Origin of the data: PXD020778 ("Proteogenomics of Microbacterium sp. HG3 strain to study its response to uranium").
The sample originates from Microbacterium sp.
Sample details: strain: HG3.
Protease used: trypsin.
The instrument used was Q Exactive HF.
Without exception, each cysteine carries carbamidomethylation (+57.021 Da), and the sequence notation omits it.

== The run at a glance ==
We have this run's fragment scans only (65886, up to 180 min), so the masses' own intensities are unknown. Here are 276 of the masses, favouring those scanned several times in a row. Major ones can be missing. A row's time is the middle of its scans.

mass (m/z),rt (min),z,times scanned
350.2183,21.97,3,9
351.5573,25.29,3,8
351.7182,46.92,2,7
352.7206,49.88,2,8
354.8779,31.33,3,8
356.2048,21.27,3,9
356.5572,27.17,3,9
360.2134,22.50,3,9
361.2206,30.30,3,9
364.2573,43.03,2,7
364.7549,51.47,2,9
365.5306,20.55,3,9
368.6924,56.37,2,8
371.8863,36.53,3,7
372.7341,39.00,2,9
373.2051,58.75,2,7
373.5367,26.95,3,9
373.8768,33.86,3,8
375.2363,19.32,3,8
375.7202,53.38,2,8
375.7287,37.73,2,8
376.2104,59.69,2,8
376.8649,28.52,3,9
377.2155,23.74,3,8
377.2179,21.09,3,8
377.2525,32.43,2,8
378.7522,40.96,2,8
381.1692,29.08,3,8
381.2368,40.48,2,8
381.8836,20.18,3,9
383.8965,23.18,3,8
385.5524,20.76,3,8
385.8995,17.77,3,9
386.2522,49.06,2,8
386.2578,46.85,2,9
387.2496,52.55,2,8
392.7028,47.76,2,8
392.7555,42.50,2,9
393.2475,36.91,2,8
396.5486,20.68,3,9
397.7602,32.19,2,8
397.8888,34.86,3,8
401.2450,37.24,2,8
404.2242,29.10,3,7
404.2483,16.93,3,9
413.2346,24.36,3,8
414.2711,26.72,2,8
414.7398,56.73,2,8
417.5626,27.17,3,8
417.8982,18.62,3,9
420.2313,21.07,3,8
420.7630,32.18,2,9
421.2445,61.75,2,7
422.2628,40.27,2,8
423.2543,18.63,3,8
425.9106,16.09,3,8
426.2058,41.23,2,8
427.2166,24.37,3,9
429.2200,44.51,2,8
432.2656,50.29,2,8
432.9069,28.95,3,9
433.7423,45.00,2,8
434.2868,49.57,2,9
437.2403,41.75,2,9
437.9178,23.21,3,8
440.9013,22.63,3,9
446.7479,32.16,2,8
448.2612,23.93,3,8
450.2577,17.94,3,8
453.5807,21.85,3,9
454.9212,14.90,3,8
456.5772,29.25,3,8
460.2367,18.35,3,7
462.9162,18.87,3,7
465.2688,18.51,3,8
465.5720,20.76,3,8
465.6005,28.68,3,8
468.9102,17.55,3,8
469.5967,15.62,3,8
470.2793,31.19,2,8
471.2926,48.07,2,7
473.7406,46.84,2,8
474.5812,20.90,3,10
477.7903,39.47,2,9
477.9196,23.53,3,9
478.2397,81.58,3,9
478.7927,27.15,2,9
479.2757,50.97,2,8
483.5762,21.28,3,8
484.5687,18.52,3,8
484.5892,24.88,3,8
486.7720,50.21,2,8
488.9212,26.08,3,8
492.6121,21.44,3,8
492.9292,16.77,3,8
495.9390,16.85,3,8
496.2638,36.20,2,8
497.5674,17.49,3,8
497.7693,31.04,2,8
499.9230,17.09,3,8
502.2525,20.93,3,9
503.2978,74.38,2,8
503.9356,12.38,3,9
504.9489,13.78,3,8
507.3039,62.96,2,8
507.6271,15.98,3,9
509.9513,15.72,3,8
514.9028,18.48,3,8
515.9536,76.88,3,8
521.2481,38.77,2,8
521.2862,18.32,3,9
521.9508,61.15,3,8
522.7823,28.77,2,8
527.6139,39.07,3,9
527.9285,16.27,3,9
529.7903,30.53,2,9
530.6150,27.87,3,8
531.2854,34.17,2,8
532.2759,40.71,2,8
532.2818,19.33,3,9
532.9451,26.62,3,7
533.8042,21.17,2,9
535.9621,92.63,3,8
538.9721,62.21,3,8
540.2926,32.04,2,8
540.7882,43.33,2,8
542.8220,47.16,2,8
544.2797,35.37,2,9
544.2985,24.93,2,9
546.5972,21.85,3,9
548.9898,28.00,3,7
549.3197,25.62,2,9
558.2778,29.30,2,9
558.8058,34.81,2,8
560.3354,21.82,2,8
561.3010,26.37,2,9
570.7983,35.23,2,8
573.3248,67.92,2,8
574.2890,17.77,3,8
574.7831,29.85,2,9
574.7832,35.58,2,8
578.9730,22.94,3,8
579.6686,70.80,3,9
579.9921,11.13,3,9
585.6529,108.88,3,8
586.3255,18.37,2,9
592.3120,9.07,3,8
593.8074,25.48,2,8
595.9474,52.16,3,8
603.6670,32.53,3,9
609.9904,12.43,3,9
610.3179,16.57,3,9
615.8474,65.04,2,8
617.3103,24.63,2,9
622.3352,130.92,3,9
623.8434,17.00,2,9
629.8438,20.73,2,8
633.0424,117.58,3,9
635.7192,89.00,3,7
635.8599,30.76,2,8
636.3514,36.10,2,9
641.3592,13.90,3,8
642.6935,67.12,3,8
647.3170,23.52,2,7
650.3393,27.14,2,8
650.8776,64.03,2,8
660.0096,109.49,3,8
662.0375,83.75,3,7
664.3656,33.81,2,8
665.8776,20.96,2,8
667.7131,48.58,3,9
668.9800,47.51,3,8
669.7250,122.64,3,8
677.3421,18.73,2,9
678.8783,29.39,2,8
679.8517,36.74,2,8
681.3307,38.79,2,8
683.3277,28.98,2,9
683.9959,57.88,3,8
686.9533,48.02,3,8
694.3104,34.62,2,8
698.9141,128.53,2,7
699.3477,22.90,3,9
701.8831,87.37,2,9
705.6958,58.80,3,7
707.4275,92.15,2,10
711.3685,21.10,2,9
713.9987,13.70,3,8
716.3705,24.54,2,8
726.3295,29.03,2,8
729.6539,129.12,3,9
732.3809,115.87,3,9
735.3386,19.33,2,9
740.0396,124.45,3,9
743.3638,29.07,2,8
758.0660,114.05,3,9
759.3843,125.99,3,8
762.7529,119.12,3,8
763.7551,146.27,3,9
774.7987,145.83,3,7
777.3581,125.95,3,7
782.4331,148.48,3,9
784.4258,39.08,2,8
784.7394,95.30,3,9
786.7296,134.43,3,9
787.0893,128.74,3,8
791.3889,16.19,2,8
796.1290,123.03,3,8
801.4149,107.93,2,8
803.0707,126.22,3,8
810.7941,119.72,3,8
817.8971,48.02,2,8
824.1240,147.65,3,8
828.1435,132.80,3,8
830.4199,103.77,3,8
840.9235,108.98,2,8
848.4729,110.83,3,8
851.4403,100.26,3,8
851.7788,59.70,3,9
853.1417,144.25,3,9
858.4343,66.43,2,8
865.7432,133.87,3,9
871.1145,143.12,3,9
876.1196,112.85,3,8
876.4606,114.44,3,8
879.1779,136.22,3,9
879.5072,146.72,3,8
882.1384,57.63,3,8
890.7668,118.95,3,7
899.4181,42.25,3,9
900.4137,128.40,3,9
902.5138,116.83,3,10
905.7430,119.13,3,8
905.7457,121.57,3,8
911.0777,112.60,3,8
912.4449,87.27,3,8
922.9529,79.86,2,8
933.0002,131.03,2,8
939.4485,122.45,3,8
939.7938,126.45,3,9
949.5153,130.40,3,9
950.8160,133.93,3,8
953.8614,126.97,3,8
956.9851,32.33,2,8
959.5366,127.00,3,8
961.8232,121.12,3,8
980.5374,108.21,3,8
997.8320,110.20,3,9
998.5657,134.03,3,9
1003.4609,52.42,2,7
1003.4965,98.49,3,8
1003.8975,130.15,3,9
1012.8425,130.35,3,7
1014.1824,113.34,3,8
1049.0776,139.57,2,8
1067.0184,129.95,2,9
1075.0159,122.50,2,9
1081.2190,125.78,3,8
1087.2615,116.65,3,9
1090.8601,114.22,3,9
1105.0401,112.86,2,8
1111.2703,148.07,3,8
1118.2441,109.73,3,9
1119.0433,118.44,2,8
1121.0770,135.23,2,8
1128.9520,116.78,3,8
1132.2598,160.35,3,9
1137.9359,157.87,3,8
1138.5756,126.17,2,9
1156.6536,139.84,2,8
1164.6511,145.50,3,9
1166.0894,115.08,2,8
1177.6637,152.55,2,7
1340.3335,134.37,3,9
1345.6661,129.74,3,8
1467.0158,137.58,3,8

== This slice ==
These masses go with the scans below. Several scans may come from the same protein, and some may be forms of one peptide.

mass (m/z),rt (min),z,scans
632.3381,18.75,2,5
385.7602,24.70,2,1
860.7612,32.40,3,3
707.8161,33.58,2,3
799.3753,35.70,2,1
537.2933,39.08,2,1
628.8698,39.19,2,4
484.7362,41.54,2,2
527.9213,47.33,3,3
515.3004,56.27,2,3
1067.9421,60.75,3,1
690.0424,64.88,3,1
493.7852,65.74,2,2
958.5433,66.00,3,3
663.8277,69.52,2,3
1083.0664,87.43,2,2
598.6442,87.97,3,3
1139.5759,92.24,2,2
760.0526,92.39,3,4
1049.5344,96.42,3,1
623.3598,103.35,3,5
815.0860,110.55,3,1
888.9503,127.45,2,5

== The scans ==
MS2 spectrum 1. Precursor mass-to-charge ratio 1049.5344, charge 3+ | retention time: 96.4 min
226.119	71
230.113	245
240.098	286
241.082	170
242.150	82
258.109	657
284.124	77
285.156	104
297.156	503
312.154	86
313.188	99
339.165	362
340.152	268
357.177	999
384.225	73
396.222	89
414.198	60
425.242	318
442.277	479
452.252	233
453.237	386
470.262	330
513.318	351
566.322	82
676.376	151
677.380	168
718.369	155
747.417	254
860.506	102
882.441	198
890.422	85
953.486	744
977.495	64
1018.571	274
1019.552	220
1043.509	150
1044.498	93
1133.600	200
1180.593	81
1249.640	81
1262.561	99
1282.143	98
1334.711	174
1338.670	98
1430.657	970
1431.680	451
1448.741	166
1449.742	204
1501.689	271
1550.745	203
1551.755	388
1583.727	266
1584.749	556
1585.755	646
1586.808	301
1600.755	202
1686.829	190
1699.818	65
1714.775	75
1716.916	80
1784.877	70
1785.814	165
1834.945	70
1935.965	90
Assignments:
226.119: internal PAG
297.156: b6^2
396.222: internal PAQV
718.369: y6
882.441: b9
890.422: y8
953.486: b10
1249.640: b13
1262.561: y11
1430.657: y13
1501.689: y14
1583.727: y15-NH3
1600.755: y15
1699.818: y16
1716.916: b18
Peptide candidates:
#1 HALDGVFAAAPAQVVVVAPAGWEGDAETELR	90%
Likely co-fragmented peptide: QEVILSGPGESLTFTHDTVDSALAYAPGIR (3+, m/z 1048.87): b2 258.109, b3 357.177, y4 442.277, b4 470.262, y6 676.376, y7 747.417, y10 1018.571, y14 1448.741

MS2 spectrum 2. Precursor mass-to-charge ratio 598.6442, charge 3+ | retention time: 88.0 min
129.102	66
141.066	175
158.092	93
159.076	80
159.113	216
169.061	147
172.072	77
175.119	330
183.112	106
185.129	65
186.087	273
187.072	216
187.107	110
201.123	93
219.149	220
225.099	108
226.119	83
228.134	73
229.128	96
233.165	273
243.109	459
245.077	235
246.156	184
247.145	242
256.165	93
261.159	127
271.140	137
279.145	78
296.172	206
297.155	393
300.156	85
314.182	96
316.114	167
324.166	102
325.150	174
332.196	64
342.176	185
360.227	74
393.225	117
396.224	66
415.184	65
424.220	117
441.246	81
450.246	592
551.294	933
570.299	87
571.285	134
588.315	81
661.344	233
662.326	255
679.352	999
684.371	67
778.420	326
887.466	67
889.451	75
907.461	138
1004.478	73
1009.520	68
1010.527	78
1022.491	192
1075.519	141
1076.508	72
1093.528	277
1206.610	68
Assignments:
141.066: internal TG-H2O
158.092: a2
159.076: internal TG
169.061: b2-NH3
172.072: internal NG
175.119: y1
185.129: internal IA
186.087: b2
187.072: internal AD
219.149: internal VF-CO
225.099: b3-H2O
228.134: internal VQ
229.128: y2-NH3
233.165: internal FI-CO
243.109: b3
245.077: internal DE
246.156: y2
247.145: internal VF
256.165: internal GVV
261.159: internal FI
271.140: internal NGV
300.156: internal IAD
314.182: a4
316.114: internal ADE
324.166: b4-H2O
325.150: b4-NH3
332.196: internal FIA
342.176: b4
360.227: internal VFI
393.225: y3
415.184: internal ADEV
424.220: b5-NH3
441.246: b5
450.246: y4
551.294: y5
570.299: b6-H2O
571.285: b6-NH3
588.315: b6
661.344: y6-H2O
662.326: y6-NH3
679.352: y6
684.371: b7-NH3
778.420: y7
887.466: b9
889.451: y8-H2O
907.461: y8
1004.478: y9-H2O
1022.491: y9
1075.519: y10-H2O
1076.508: y10-NH3
1093.528: y10
1206.610: y11
Peptide candidates:
#1 ANGVVFIADEVQTGFAR	99%
From: 4-aminobutyrate--2-oxoglutarate transaminase (gabT, A0ACD4B3L7, Microbacterium maritypicum)

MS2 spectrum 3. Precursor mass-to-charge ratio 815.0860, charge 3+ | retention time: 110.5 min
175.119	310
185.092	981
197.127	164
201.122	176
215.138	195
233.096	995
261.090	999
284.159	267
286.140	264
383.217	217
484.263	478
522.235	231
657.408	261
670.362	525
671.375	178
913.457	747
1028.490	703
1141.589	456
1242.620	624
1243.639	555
Assignments:
175.119: y1
197.127: internal IT-H2O
201.122: internal TV
215.138: internal IT
233.096: a2
261.090: b2
286.140: internal LDG
383.217: y3
484.263: y4
670.362: y6
913.457: y8
1028.490: y9
1242.620: y11
Peptide candidates:
#1 EMITTVLDGLQTIDGWSVTHAR	90%

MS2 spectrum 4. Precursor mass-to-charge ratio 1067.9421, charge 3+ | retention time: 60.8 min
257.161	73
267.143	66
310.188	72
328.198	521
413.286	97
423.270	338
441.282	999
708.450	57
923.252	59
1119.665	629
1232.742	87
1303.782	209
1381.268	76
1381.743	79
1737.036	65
Assignments:
257.161: internal AGK
310.188: b4-H2O
328.198: b4
413.286: a5
423.270: b5-H2O
441.282: b5
1119.665: y10
1232.742: y11
1303.782: y12
Peptide candidates:
#1 AAGKIPAVIYGHGTEPVHVALPGHQVSLIIR picked at isotope +1	30%
#2 AAGKIPAVIYGHGTEPVHVALPGHQVSLILR picked at isotope +1	30%
The sequence fits with Ile and with Leu.
From: Large ribosomal subunit protein bL25 (rplY, A0A4Y4B805, Microbacterium maritypicum), if the peptide is right

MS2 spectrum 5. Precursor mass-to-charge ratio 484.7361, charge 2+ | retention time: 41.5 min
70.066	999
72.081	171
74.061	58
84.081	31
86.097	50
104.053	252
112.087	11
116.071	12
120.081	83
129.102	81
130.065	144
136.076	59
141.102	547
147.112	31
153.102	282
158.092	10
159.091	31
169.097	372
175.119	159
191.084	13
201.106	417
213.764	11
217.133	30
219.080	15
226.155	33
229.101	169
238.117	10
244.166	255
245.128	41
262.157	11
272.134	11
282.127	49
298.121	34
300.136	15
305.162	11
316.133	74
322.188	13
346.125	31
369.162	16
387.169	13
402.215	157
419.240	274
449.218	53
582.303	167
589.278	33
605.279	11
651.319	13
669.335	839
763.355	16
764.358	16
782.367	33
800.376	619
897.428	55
Assignments:
70.066: Imm-P
104.053: Imm-M
112.087: Imm-R-NH3
120.081: Imm-F
136.076: Imm-Y
141.102: a2
158.092: y1-NH3
169.097: b2
175.119: y1
191.084: internal MS-CO
201.106: internal PM-CO
217.133: internal PF-CO
219.080: internal MS
229.101: internal PM
245.128: internal PF
282.127: b3-H2O
298.121: internal PMS-H2O
300.136: b3
305.162: y2-NH3
316.133: internal PMS
322.188: y2
369.162: b4-H2O
387.169: b4
402.215: y3-NH3
419.240: y3
449.218: y7^2
582.303: y4
651.319: y5-H2O
669.335: y5
782.367: y6-H2O
800.376: y6
897.428: y7
Peptide candidates:
#1 APMSYPFR	99%
From: 4-aminobutyrate--2-oxoglutarate transaminase (gabT, A0ACD4B3L7, Microbacterium maritypicum)

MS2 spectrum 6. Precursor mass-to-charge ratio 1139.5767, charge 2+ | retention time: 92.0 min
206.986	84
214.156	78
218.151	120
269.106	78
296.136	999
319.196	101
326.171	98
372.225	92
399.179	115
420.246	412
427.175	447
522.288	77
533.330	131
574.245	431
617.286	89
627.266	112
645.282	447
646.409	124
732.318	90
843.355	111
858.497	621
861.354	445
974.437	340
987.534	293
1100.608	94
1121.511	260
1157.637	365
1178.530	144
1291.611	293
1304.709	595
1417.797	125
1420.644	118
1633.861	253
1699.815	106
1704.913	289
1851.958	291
Assignments:
218.151: y2
269.106: internal HM
296.136: b3
319.196: y3
326.171: internal PDL
399.179: a4
420.246: y4
427.175: b4
533.330: y5
574.245: b5
617.286: a6
627.266: b6-H2O
645.282: b6
646.409: y6
732.318: b7
843.355: b8-H2O
858.497: y8
861.354: b8
974.437: b9
987.534: y9
1100.608: y10
1121.511: b10
1157.637: y11
1178.530: b11
1291.611: b12
1304.709: y12
1417.797: y13
1420.644: b13
1633.861: y15
1704.913: y16
1851.958: y17
Peptide candidates:
#1 TGHMFASEIFGIEPDLITTAK	99%
From: 4-aminobutyrate--2-oxoglutarate transaminase (gabT, A0ACD4B3L7, Microbacterium maritypicum)

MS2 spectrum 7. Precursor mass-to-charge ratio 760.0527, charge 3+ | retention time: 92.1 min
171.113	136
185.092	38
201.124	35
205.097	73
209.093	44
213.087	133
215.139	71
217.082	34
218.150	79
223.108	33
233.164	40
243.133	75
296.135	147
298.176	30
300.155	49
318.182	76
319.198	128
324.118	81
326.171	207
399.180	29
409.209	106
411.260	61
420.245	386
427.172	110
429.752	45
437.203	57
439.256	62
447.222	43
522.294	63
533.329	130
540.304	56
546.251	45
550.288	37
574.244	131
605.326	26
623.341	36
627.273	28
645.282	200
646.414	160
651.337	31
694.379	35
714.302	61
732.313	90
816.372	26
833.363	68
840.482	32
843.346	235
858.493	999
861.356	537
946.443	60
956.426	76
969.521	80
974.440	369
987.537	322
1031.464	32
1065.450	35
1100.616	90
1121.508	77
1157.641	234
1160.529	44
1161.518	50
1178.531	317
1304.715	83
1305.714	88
Same neutral mass as scan 6, at another charge and at about the same time. Shared peaks include that scan's y4, y5, y6, y8, y9, y10, y11 and y12.
Assignments:
171.113: internal GI
185.092: internal PD-CO
201.124: y2-NH3
205.097: internal FG
213.087: internal PD
215.139: internal IT
217.082: internal SE
218.150: y2
243.133: internal EI
296.135: b3
300.155: internal GIE
318.182: internal IFG
319.198: y3
326.171: internal PDL
399.180: a4
420.245: y4
427.172: b4
429.752: y8^2
439.256: internal PDLI
447.222: internal EIFG
533.329: y5
540.304: internal PDLIT
546.251: a5
574.244: b5
627.273: b6-H2O
645.282: b6
646.414: y6
714.302: b7-H2O
732.313: b7
833.363: a8
840.482: y8-H2O
843.346: b8-H2O
858.493: y8
861.356: b8
946.443: a9
956.426: b9-H2O
969.521: y9-H2O
974.440: b9
987.537: y9
1100.616: y10
1121.508: b10
1157.641: y11
1160.529: b11-H2O
1178.531: b11
1304.715: y12
1305.714: y12 iso1
Peptide candidates:
#1 TGHMFASEIFGIEPDLITTAK	99%
From: 4-aminobutyrate--2-oxoglutarate transaminase (gabT, A0ACD4B3L7, Microbacterium maritypicum)

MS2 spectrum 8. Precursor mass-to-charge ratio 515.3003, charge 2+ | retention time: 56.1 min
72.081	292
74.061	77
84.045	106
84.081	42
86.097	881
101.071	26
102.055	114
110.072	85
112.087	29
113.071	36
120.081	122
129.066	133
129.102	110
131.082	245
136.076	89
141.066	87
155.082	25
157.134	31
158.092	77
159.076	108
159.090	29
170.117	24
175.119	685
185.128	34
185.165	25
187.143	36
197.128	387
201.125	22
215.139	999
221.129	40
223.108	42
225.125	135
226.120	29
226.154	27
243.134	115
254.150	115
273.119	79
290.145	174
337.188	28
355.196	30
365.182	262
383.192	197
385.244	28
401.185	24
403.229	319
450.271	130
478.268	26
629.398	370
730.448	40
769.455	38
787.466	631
Assignments:
74.061: Imm-T
84.045: Imm-E-H2O
86.097: Imm-L/I
102.055: a1
112.087: Imm-R-NH3
131.082: internal GT-CO
141.066: internal GT-H2O
158.092: y1-NH3
159.076: internal GT
175.119: y1
215.139: a2
225.125: b2-H2O
243.134: b2
273.119: y2-NH3
290.145: y2
383.192: b4-H2O
385.244: internal IGTI
403.229: y3
629.398: y5
730.448: y6
769.455: y7-H2O
787.466: y7
Peptide candidates:
#1 EIGTILIDR	99%
From: 4-aminobutyrate--2-oxoglutarate transaminase (gabT, A0ACD4B3L7, Microbacterium maritypicum)

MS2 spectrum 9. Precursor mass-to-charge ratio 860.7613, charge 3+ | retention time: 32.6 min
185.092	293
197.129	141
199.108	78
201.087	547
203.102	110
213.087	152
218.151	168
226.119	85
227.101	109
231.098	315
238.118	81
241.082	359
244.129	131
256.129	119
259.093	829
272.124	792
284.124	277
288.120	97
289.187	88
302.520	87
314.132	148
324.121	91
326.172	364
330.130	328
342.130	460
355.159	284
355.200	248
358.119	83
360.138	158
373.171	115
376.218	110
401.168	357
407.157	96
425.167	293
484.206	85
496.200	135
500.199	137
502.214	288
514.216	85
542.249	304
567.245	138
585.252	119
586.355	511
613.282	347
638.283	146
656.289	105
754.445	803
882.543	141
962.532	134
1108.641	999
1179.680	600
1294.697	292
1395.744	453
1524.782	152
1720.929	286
Assignments:
185.092: internal TT-H2O
197.129: internal PV
199.108: internal PE-CO
201.087: internal AE
203.102: internal TT
213.087: internal ET-H2O
218.151: y2
227.101: internal PE
231.098: internal ET
241.082: internal EE-H2O
244.129: a3
259.093: internal EE
272.124: b3
284.124: internal DAP
288.120: internal TAD
289.187: y3
326.172: internal PVE
330.130: internal AEE
342.130: internal EET-H2O
355.159: internal ADAP
355.200: internal PEK
360.138: internal EET
373.171: a4
376.218: y4
401.168: b4
484.206: b5-H2O
502.214: b5
542.249: internal PVETD
585.252: b6-H2O
586.355: y6
613.282: internal PVETDA
656.289: b7-H2O
754.445: y8
882.543: y9
1108.641: y11
1179.680: y12
1294.697: y13
1395.744: y14
1524.782: y15
1720.929: y17
Peptide candidates:
#1 AAEETTADAPVETDAPEKPAPLSAAK	98%

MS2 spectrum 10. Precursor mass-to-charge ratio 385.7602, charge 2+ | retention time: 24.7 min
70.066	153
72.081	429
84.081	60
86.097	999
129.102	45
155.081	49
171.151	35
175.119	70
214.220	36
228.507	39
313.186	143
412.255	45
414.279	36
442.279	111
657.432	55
Assignments:
72.081: Imm-V
84.081: Imm-K-NH3
86.097: Imm-L/I
129.102: y1-H2O
313.186: b4
412.255: b5
657.432: y7
Peptide candidates:
#1 IGAAVLVK	90%

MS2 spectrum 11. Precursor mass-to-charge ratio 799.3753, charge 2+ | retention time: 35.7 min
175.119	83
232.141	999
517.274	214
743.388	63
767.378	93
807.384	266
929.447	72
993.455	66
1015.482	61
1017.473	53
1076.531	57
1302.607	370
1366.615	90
Assignments:
175.119: y1
232.141: y2
517.274: y5
767.378: parent-CH4SO^2
1015.482: y9-NH3
1017.473: b9-CH4SO
1302.607: b12-CH4SO
1366.615: b12
Peptide candidates:
#1 APM(ox)SYPFRDGLDGR	60%
From: 4-aminobutyrate--2-oxoglutarate transaminase (gabT, A0ACD4B3L7, Microbacterium maritypicum), if the peptide is right

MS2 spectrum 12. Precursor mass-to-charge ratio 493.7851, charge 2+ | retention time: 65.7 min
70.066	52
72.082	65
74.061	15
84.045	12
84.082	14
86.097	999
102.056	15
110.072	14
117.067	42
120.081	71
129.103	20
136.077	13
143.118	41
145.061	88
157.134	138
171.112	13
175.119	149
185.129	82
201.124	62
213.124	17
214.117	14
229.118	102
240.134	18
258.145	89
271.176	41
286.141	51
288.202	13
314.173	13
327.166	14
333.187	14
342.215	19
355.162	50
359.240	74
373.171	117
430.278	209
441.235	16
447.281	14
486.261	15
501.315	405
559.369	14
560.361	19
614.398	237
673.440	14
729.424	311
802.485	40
Assignments:
86.097: Imm-L/I
117.067: a2
143.118: internal GL-CO
145.061: b2
157.134: internal LA-CO
171.112: internal GL
175.119: y1
185.129: internal LA
201.124: internal LD-CO
214.117: internal AAA
229.118: internal LD
240.134: b3-H2O
258.145: b3
271.176: y2-NH3
286.141: internal GLD
288.202: y2
342.215: y3-NH3
355.162: b4-H2O
359.240: y3
373.171: b4
430.278: y4
486.261: b5
501.315: y5
614.398: y6
729.424: y7
Peptide candidates:
#1 SGLDLAAALR	99%

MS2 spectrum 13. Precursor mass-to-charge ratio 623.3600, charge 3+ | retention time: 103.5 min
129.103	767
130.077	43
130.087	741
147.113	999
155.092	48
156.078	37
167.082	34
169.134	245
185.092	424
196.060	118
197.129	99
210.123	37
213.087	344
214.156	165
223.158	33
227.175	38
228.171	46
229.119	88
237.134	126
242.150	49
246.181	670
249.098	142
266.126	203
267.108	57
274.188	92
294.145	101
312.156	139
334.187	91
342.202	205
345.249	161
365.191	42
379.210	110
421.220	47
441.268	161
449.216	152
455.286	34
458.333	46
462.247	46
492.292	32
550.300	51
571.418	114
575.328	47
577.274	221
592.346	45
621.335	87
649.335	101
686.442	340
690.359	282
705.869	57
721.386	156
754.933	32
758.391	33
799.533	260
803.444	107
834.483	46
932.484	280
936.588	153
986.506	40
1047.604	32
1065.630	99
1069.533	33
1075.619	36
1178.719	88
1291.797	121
Assignments:
129.103: y1-H2O
130.087: y1-NH3
147.113: y1
169.134: internal PV-CO
185.092: a2
197.129: internal PV
213.087: b2
214.156: internal QI-CO
227.175: internal II
228.171: y2-H2O
229.119: internal ID
237.134: internal VH
242.150: internal QI
246.181: y2
249.098: internal EH-H2O
266.126: internal HQ
267.108: internal EH
294.145: b3-H2O
312.156: b3
334.187: internal PVH
342.202: internal IDL
345.249: y3
365.191: internal VHQ
379.210: internal HQI
421.220: a4
441.268: internal DLLV
449.216: b4
455.286: internal IDLL
458.333: y4
462.247: internal PVHQ
492.292: internal HQII
571.418: y5
575.328: internal PVHQI
577.274: b5
649.335: b11^2
686.442: y6
690.359: b6
705.869: b12^2
799.533: y7
803.444: b7
932.484: b8
936.588: y8
1065.630: y9
1069.533: b9
1178.719: y10
1291.797: y11
Peptide candidates:
#1 DPVHQIIEHIDLLVVK	99%
From: Large ribosomal subunit protein bL25 (rplY, A0A4Y4B805, Microbacterium maritypicum)

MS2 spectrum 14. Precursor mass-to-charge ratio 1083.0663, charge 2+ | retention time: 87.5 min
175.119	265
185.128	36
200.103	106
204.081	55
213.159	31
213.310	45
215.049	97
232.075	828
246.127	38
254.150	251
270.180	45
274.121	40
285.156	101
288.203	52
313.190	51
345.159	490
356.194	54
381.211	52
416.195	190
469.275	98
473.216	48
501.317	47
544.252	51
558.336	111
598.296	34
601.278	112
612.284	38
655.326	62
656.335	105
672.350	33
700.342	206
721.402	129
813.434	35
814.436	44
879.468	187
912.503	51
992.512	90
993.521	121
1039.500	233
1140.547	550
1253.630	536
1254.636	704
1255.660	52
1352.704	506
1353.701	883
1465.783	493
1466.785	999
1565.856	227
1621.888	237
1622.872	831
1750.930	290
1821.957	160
Assignments:
175.119: y1
185.128: internal IA
200.103: internal AQ
204.081: a2
213.159: internal VI
232.075: b2
246.127: internal CI-CO
270.180: internal GVI
274.121: internal CI
285.156: internal QGV
288.203: y2
313.190: internal IAQ
345.159: b3
356.194: internal AQGV
416.195: b4
473.216: internal CIAQ
501.317: y4
544.252: b5
558.336: y5
601.278: b6
672.350: a7
700.342: b7
721.402: y6
813.434: b8
879.468: y8
912.503: b9
1039.500: y9
1140.547: y10
1253.630: y11
1254.636: y11 iso1
1352.704: y12
1465.783: y13
1621.888: y15
Peptide candidates:
#1 ACIAQGVIVLTCGTYGNVIR	99%
From: 4-aminobutyrate--2-oxoglutarate transaminase (gabT, A0ACD4B3L7, Microbacterium maritypicum)

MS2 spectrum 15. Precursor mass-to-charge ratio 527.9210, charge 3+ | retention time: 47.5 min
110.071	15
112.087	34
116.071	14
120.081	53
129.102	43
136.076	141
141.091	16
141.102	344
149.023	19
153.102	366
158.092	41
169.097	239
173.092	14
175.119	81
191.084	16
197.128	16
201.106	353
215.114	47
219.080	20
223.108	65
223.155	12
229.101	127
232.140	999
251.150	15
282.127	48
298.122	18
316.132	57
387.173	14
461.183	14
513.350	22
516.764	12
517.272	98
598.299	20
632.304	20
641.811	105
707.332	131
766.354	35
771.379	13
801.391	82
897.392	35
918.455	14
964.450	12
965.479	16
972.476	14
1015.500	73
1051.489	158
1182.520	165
Relative to scan 5, the neutral mass is about 613.28 Da heavier. Recurring here: scan 5's b2, b4 and y1.
Assignments:
112.087: Imm-R-NH3
120.081: Imm-F
136.076: Imm-Y
141.102: a2
158.092: y1-NH3
169.097: b2
175.119: y1
191.084: internal MS-CO
201.106: internal PM-CO
215.114: y2-NH3
219.080: internal MS
229.101: internal PM
232.140: y2
282.127: b3-H2O
298.122: internal PMS-H2O
316.132: internal PMS
387.173: b4
516.764: y9^2
517.272: y5
598.299: y10^2
632.304: y6
641.811: y11^2
707.332: y12^2
771.379: y7-NH3
1015.500: y9-NH3
Peptide candidates:
#1 APMSYPFRDGLDGR	99%
From: 4-aminobutyrate--2-oxoglutarate transaminase (gabT, A0ACD4B3L7, Microbacterium maritypicum)

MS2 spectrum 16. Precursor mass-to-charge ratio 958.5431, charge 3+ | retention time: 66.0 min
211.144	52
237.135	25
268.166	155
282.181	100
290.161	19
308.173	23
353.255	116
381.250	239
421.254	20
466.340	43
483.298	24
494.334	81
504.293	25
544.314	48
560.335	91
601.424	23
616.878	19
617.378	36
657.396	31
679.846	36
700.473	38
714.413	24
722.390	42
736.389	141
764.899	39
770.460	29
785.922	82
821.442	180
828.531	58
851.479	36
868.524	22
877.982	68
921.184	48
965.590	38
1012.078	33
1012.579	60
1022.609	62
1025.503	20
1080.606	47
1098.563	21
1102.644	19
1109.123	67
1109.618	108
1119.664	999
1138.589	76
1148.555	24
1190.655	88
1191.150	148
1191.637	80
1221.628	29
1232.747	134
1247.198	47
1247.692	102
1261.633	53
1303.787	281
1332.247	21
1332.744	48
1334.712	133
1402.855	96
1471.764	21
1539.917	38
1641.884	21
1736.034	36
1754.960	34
Assignments:
211.144: b2
237.135: internal VH
268.166: internal PAV
282.181: b3
308.173: internal HVA
353.255: a4
381.250: b4
421.254: internal HVAL
466.340: a5
483.298: y8^2
494.334: b5
504.293: internal PVHVA
544.314: internal PAVIY
560.335: y10^2
616.878: y11^2
617.378: internal PVHVAL
657.396: b6
700.473: y6
714.413: b7
736.389: b14^2
770.460: y14^2
785.922: b15^2
821.442: b16^2
828.531: y7
851.479: b8
868.524: y16^2
877.982: b17^2
965.590: y8
1012.078: y19^2
1012.579: y19^2 iso1
1022.609: y9
1080.606: y20^2
1102.644: y10-NH3
1109.123: y21^2
1109.618: y21^2 iso1
1119.664: y10
1138.589: b11
1190.655: y22^2
1191.150: y22^2 iso1
1232.747: y11
1247.198: y23^2
1247.692: y23^2 iso1
1303.787: y12
1332.247: y25^2
1332.744: y25^2 iso1
1334.712: b13
1402.855: y13
1471.764: b14
1539.917: y14
1641.884: b16
1736.034: y16
1754.960: b17
Peptide candidates:
#1 IPAVIYGHGTEPVHVALPGHQVSLIIR	50%
#2 IPAVIYGHGTEPVHVALPGHQVSLILR	50%
The sequence fits with Ile and with Leu.
From: Large ribosomal subunit protein bL25 (rplY, A0A4Y4B805, Microbacterium maritypicum)

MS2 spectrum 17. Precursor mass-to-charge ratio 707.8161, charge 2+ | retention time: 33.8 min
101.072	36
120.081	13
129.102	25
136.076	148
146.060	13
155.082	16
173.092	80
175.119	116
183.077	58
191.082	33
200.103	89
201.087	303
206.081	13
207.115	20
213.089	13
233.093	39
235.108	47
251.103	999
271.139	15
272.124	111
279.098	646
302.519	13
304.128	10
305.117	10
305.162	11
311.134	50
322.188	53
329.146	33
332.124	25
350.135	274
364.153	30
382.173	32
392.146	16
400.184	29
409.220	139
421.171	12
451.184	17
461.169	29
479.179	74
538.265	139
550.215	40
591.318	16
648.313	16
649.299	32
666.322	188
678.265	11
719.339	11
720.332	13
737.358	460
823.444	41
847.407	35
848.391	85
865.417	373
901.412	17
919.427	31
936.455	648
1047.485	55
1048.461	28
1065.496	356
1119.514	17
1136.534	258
Assignments:
101.072: Imm-Q
120.081: Imm-F
136.076: Imm-Y
173.092: internal AE-CO
175.119: y1
183.077: internal AE-H2O
200.103: internal AQ
201.087: internal AE
207.115: internal YA-CO
235.108: internal YA
251.103: a2
271.139: internal AQA
272.124: internal AEA
279.098: b2
305.162: y2-NH3
311.134: internal EAQ-H2O
322.188: y2
329.146: internal EAQ
332.124: b3-H2O
350.135: b3
364.153: internal YAE
400.184: internal AEAQ
409.220: y3
451.184: a4
461.169: b4-H2O
479.179: b4
538.265: y4
550.215: b5
648.313: y5-H2O
649.299: y5-NH3
666.322: y5
720.332: y6-NH3
737.358: y6
847.407: y7-H2O
848.391: y7-NH3
865.417: y7
919.427: y8-NH3
936.455: y8
1047.485: y9-H2O
1048.461: y9-NH3
1065.496: y9
1119.514: y10-NH3
1136.534: y10
Peptide candidates:
#1 DYAEAQAQESFR	99%

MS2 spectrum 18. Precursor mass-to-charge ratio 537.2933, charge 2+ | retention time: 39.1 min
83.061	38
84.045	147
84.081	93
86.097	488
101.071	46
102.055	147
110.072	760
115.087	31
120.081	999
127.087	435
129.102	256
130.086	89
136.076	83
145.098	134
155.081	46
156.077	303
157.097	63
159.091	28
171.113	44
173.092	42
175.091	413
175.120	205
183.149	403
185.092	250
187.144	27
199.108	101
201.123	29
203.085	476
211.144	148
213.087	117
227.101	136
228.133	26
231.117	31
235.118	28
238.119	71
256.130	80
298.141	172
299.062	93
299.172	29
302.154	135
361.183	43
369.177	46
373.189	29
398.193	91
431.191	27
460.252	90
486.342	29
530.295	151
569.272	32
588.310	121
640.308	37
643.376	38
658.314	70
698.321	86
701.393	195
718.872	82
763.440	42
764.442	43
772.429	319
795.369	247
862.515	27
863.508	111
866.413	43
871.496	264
Assignments:
84.045: Imm-E-H2O
86.097: Imm-L/I
101.071: Imm-Q
102.055: Imm-E
175.091: a2
175.120: y1
203.085: b2
302.154: b3
361.183: y3
373.189: b4
460.252: y4
588.310: y5
701.393: y6
772.429: y7
871.496: y8
Peptide candidates:
#1 AMVALQVGER	99%
From: Excinuclease ABC subunit UvrB (uvrB, A0ACD4BAM0, Microbacterium maritypicum)

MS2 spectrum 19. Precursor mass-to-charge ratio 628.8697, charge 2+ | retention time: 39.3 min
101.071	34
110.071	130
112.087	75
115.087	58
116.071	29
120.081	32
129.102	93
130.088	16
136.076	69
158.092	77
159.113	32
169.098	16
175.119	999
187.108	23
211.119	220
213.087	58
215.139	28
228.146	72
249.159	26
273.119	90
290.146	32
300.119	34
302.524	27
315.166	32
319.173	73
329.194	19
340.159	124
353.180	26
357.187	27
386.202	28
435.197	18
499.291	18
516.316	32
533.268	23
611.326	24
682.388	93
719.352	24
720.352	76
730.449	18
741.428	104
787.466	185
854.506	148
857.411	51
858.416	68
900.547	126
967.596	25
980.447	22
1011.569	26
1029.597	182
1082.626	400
Compared with scan 8, the neutral mass is about 227.14 Da heavier. The peaks in common include that scan's y1, y2, y6 and y7.
Assignments:
112.087: Imm-R-NH3
158.092: y1-NH3
175.119: y1
211.119: b2-NH3
215.139: internal TI
228.146: b2
273.119: y2-NH3
290.146: y2
329.194: a3
340.159: b3-NH3
357.187: b3
386.202: y3-NH3
499.291: y4-NH3
516.316: y4
611.326: b6-NH3
730.449: y6
741.428: b7
787.466: y7
854.506: b8
900.547: y8
967.596: b9
1011.569: y9-H2O
1029.597: y9
1082.626: b10
Peptide candidates:
#1 AREIGTILIDR	99%
From: 4-aminobutyrate--2-oxoglutarate transaminase (gabT, A0ACD4B3L7, Microbacterium maritypicum)

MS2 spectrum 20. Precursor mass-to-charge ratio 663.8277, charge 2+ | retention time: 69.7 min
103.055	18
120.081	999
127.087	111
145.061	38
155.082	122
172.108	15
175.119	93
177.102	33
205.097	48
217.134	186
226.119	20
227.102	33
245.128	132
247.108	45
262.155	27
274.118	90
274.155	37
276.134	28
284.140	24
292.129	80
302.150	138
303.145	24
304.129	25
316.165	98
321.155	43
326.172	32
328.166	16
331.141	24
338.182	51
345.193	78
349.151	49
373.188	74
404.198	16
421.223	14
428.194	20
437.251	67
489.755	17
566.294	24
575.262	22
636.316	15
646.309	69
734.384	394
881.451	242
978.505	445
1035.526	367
Assignments:
120.081: Imm-F
127.087: internal GP-CO
145.061: b2
155.082: internal GP
175.119: y1
177.102: internal GF-CO
205.097: internal GF
217.134: internal PF-CO
227.102: internal PE
245.128: internal PF
274.118: b3-H2O
292.129: b3
302.150: internal FGP
316.165: internal PFA
321.155: y2-NH3
326.172: internal PEV
331.141: b4-H2O
338.182: y2
349.151: b4
373.188: internal GPFA
428.194: b5-H2O
437.251: y3
489.755: y8^2
566.294: y4
575.262: b6-H2O
734.384: y6
881.451: y7
978.505: y8
1035.526: y9
Peptide candidates:
#1 SGFGPFAPEVYR	99%
From: 4-aminobutyrate--2-oxoglutarate transaminase (gabT, A0ACD4B3L7, Microbacterium maritypicum)

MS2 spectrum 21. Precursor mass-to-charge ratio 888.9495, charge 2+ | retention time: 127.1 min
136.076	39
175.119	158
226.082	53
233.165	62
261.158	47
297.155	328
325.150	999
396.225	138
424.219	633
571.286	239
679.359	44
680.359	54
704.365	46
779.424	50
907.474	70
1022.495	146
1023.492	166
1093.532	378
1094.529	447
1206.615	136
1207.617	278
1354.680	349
Against scan 2, the neutral mass is about 17.03 Da lighter. Recurring here: scan 2's y1, y6, y8, y9, y10 and y11. Moved by the same mass: that scan's b3 to 226.082, b4 to 325.150, b5 to 424.219, b6 to 571.286.
Assignments:
175.119: y1
226.082: b3
233.165: internal FI-CO
261.158: internal FI
297.155: a4
325.150: b4
396.225: a5
424.219: b5
571.286: b6
679.359: y6
907.474: y8
1022.495: y9
1023.492: y9 iso1
1093.532: y10
1094.529: y10 iso1
1206.615: y11
Peptide candidates:
#1 AN(-nh3)GVVFIADEVQTGFAR	70%
From: 4-aminobutyrate--2-oxoglutarate transaminase (gabT, A0ACD4B3L7, Microbacterium maritypicum), if the peptide is right

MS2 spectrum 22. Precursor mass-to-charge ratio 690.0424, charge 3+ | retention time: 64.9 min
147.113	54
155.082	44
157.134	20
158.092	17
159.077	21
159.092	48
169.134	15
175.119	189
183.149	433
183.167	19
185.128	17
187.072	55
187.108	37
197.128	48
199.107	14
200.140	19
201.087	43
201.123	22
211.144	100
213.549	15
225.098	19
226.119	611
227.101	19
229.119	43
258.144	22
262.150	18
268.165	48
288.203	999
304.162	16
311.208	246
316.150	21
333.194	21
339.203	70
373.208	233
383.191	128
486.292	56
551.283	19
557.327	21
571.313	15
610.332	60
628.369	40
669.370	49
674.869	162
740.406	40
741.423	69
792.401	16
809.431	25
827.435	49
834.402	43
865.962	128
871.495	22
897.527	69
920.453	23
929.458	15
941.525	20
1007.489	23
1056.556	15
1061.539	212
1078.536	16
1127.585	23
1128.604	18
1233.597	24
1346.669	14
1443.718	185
Assignments:
147.113: y1
187.108: y3^2
258.144: y2-H2O
373.208: y3
486.292: y4
557.327: y5
628.369: y6
669.370: b7
740.406: b8
809.431: b9-H2O
827.435: b9
941.525: y9
1127.585: y11
Peptide candidates:
#1 VRGAVADASLDAAELAALPEK picked at isotope +1	90%

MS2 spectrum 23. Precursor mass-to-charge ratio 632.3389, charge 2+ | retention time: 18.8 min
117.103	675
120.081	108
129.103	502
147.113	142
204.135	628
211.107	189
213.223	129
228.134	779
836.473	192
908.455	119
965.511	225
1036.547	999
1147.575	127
Assignments:
120.081: Imm-F
129.103: y1-H2O
147.113: y1
204.135: y2
211.107: b2-NH3
228.134: b2
836.473: y7
965.511: y8
1036.547: y9
1147.575: y10-NH3
Peptide candidates:
#1 VQAELRESFGK	99%
From: Large ribosomal subunit protein bL25 (rplY, A0A4Y4B805, Microbacterium maritypicum)

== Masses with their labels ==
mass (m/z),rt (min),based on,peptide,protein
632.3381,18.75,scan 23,VQAELRESFGK,rplY
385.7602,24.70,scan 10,IGAAVLVK,-
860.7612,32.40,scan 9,AAEETTADAPVETDAPEKPAPLSAAK,-
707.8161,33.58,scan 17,DYAEAQAQESFR,-
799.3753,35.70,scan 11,APM(ox)SYPFRDGLDGR (uncertain),"gabT, if the peptide is right"
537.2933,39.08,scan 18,AMVALQVGER,uvrB
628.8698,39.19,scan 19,AREIGTILIDR,gabT
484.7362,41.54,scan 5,APMSYPFR,gabT
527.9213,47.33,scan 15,APMSYPFRDGLDGR,gabT
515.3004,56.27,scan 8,EIGTILIDR,gabT
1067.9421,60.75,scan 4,AAGKIPAVIYGHGTEPVHVALPGHQVSLIIR picked at isotope +1 (only a guess),"rplY, if the peptide is right"
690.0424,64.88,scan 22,VRGAVADASLDAAELAALPEK picked at isotope +1,-
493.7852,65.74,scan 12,SGLDLAAALR,-
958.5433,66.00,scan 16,IPAVIYGHGTEPVHVALPGHQVSLIIR (I or L uncertain),rplY
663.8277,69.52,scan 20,SGFGPFAPEVYR,gabT
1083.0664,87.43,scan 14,ACIAQGVIVLTCGTYGNVIR,gabT
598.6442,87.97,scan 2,ANGVVFIADEVQTGFAR,gabT
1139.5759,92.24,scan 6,TGHMFASEIFGIEPDLITTAK,gabT
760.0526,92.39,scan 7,TGHMFASEIFGIEPDLITTAK,gabT
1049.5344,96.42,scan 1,HALDGVFAAAPAQVVVVAPAGWEGDAETELR,-
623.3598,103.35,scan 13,DPVHQIIEHIDLLVVK,rplY
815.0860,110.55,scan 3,EMITTVLDGLQTIDGWSVTHAR,-
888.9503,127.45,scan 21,AN(-nh3)GVVFIADEVQTGFAR (uncertain),"gabT, if the peptide is right"

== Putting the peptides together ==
- Scans 2, 5, 6, 7, 8, 14, 15, 19 and 20: 8 peptides of 4-aminobutyrate--2-oxoglutarate transaminase (gabT, A0ACD4B3L7, Microbacterium maritypicum). These scans cover residues 186-211, 261-298, 354-364 and 408-427 of its 454 residues. Scans 11 and 21 may belong here too.
- Scans 13, 16 and 23: 3 peptides of Large ribosomal subunit protein bL25 (rplY, A0A4Y4B805, Microbacterium maritypicum). These scans cover residues 7-17, 29-55 and 80-95 of its 203 residues. Scan 4 may belong here too.